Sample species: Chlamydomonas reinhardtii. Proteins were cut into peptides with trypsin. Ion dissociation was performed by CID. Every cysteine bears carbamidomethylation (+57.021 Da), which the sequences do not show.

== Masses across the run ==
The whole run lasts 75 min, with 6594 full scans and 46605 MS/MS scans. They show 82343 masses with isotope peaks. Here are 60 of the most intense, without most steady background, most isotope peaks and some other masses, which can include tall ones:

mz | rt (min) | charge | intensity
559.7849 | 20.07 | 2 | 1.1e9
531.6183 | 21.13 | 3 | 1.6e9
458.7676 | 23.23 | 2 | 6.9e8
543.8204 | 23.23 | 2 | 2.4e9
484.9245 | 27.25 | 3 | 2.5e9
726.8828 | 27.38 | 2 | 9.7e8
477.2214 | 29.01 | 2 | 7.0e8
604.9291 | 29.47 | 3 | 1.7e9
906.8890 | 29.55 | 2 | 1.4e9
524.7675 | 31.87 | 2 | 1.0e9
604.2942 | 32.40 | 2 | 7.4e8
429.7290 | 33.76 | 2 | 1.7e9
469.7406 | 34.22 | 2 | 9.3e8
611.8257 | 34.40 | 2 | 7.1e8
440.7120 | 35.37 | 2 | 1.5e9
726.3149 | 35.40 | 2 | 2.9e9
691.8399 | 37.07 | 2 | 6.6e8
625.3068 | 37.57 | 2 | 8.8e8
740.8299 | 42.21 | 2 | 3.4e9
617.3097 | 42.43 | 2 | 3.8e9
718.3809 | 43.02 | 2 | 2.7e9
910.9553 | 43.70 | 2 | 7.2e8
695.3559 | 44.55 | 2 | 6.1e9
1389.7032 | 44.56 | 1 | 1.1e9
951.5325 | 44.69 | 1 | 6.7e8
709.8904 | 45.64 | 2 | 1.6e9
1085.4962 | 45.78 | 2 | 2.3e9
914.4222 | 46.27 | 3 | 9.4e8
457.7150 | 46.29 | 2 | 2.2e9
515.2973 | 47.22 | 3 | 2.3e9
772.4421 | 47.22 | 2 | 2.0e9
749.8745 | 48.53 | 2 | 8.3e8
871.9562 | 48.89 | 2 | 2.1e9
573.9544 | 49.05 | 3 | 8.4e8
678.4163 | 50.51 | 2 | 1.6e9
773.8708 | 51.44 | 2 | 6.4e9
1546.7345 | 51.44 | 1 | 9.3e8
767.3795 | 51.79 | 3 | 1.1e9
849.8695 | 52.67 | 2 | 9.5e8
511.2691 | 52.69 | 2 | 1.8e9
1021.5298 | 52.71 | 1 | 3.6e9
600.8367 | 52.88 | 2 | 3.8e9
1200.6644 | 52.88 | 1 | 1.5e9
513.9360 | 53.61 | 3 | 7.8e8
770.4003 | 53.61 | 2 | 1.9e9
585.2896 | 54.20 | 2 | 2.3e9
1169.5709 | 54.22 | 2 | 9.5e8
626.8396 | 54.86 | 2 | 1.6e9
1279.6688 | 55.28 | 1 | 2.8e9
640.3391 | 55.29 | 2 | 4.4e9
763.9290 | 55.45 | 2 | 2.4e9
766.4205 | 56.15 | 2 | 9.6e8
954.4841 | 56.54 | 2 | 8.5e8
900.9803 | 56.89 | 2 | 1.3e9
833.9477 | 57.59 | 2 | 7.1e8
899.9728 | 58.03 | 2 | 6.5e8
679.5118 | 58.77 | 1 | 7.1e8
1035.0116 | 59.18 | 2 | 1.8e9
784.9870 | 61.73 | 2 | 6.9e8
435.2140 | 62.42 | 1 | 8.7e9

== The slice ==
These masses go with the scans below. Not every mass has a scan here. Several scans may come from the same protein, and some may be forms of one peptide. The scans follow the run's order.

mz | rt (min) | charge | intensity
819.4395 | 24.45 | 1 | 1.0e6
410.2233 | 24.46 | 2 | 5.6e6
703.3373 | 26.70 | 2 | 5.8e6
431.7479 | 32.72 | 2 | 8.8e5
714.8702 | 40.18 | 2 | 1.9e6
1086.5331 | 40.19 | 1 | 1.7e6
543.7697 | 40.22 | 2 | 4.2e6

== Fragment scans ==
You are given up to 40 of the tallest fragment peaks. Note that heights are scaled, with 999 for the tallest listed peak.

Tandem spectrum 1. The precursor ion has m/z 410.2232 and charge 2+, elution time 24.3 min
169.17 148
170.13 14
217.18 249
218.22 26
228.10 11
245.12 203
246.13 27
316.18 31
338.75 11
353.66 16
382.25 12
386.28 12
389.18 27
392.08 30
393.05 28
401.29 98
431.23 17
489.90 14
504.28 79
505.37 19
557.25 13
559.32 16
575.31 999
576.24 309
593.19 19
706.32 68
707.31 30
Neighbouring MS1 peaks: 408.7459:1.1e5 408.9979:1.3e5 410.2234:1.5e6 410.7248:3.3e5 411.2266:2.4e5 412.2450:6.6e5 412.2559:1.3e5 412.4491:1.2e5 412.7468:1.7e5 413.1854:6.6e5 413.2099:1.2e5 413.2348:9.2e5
What each peak is: {"504.28": "y4", "575.31": "y5", "245.12": "b2"}
Likeliest peptide: LMADTLR
Confidence in the match: fairly high
From: Uncharacterized protein (CHLRE_01g001100v5, A0A2K3E4N7)

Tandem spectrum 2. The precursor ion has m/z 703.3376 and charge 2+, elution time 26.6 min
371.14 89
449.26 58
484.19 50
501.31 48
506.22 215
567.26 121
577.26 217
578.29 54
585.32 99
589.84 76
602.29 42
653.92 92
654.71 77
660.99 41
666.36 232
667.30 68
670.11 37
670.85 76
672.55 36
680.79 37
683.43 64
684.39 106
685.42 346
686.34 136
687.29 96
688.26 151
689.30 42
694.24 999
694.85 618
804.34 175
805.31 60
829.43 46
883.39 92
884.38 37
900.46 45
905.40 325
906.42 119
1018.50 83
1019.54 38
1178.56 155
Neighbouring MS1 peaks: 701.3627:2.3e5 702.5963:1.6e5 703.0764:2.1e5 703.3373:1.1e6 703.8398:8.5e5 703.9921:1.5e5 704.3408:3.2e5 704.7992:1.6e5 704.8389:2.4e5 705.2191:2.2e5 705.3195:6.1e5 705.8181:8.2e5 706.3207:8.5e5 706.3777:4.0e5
What each peak is: {"506.22": "y4", "577.26": "y5", "905.40": "y8", "1018.50": "y9", "1178.56": "y10", "602.29": "b5", "829.43": "b7", "900.46": "b8", "371.14": "b3-NH3", "694.85": "precursor-NH3++"}
Likeliest peptide: QVCITVQAGNCR
Confidence in the match: high
From: Pherophorin domain-containing protein (CHLRE_24g755997v5, A0A2K3CN56)

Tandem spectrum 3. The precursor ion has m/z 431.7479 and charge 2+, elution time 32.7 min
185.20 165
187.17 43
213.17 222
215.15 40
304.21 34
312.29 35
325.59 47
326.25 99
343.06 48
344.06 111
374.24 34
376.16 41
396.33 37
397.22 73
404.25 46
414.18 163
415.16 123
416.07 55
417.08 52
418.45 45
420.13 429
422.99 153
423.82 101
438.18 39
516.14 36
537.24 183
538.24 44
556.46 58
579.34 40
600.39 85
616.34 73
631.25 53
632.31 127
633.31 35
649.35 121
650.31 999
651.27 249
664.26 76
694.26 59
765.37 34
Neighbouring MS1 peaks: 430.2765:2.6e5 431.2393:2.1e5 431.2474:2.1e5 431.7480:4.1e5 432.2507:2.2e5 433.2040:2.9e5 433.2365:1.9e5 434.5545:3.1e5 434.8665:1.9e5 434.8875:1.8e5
What each peak is: {"438.18": "y3", "537.24": "y4", "650.31": "y5", "326.25": "b3", "633.31": "y5-NH3", "538.24": "y4 isotope"}
Likeliest peptide: LVIVMCK
Confidence in the match: medium
From: Uncharacterized protein (CHLRE_12g496700v5, A8JGN2), if the peptide is right

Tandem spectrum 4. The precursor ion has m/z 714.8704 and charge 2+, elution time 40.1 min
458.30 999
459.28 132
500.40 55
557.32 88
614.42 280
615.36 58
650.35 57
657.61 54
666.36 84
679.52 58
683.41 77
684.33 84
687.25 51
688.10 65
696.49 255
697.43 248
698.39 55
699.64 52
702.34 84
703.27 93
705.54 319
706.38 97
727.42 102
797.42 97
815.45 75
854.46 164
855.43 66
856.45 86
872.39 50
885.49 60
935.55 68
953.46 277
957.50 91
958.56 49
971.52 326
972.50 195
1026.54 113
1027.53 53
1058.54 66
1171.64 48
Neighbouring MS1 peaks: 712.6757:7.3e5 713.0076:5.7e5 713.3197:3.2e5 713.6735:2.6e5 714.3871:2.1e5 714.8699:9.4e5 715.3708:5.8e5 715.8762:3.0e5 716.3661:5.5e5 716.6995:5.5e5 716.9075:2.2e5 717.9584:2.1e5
What each peak is: {"557.32": "y5", "727.42": "y7", "856.45": "y8", "957.50": "y9", "1058.54": "y10", "1171.64": "y11", "650.35": "y12++", "702.34": "b6", "971.52": "b9", "684.33": "b6-H2O", "797.42": "b7-H2O", "855.43": "b8-NH3", "706.38": "precursor-NH3++"}
Likeliest peptide: EQLTTELGVPADR
Confidence in the match: high
From: Uncharacterized protein (CHLRE_10g433100v5, A0A2K3DA02)

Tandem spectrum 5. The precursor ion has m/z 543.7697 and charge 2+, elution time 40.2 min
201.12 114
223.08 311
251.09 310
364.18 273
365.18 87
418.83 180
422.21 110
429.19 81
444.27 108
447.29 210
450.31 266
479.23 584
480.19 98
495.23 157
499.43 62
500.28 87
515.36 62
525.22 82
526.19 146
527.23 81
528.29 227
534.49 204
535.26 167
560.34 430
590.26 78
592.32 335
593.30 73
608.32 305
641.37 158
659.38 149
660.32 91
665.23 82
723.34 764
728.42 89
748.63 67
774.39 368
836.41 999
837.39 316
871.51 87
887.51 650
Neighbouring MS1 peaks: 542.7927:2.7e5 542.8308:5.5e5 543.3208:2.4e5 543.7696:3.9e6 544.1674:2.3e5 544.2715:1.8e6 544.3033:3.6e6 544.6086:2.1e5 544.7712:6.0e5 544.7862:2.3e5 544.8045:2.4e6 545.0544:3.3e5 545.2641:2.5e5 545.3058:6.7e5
What each peak is: {"365.18": "y3", "422.21": "y4", "479.23": "y5", "592.32": "y6", "723.34": "y7", "836.41": "y8", "364.18": "b3", "495.23": "b4", "608.32": "b5", "535.26": "precursor-NH3++"}
Likeliest peptide: SYIMLGGSMK
Confidence in the match: high
From: CHRD domain-containing protein (CHLRE_12g533150v5, A8IVS3)

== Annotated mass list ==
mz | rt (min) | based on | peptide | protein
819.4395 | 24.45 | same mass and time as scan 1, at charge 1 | LMADTLR | Uncharacterized protein (A0A2K3E4N7)
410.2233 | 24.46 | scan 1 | LMADTLR | Uncharacterized protein (A0A2K3E4N7)
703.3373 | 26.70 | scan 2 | QVCITVQAGNCR | Pherophorin domain-containing protein (A0A2K3CN56)
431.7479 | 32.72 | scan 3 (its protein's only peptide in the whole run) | LVIVMCK (uncertain) | Uncharacterized protein (A8JGN2), if the peptide is right (rests on one peptide)
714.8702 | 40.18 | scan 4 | EQLTTELGVPADR | Uncharacterized protein (A0A2K3DA02)
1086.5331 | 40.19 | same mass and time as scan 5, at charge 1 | SYIMLGGSMK | CHRD domain-containing protein (A8IVS3)
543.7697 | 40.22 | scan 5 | SYIMLGGSMK | CHRD domain-containing protein (A8IVS3)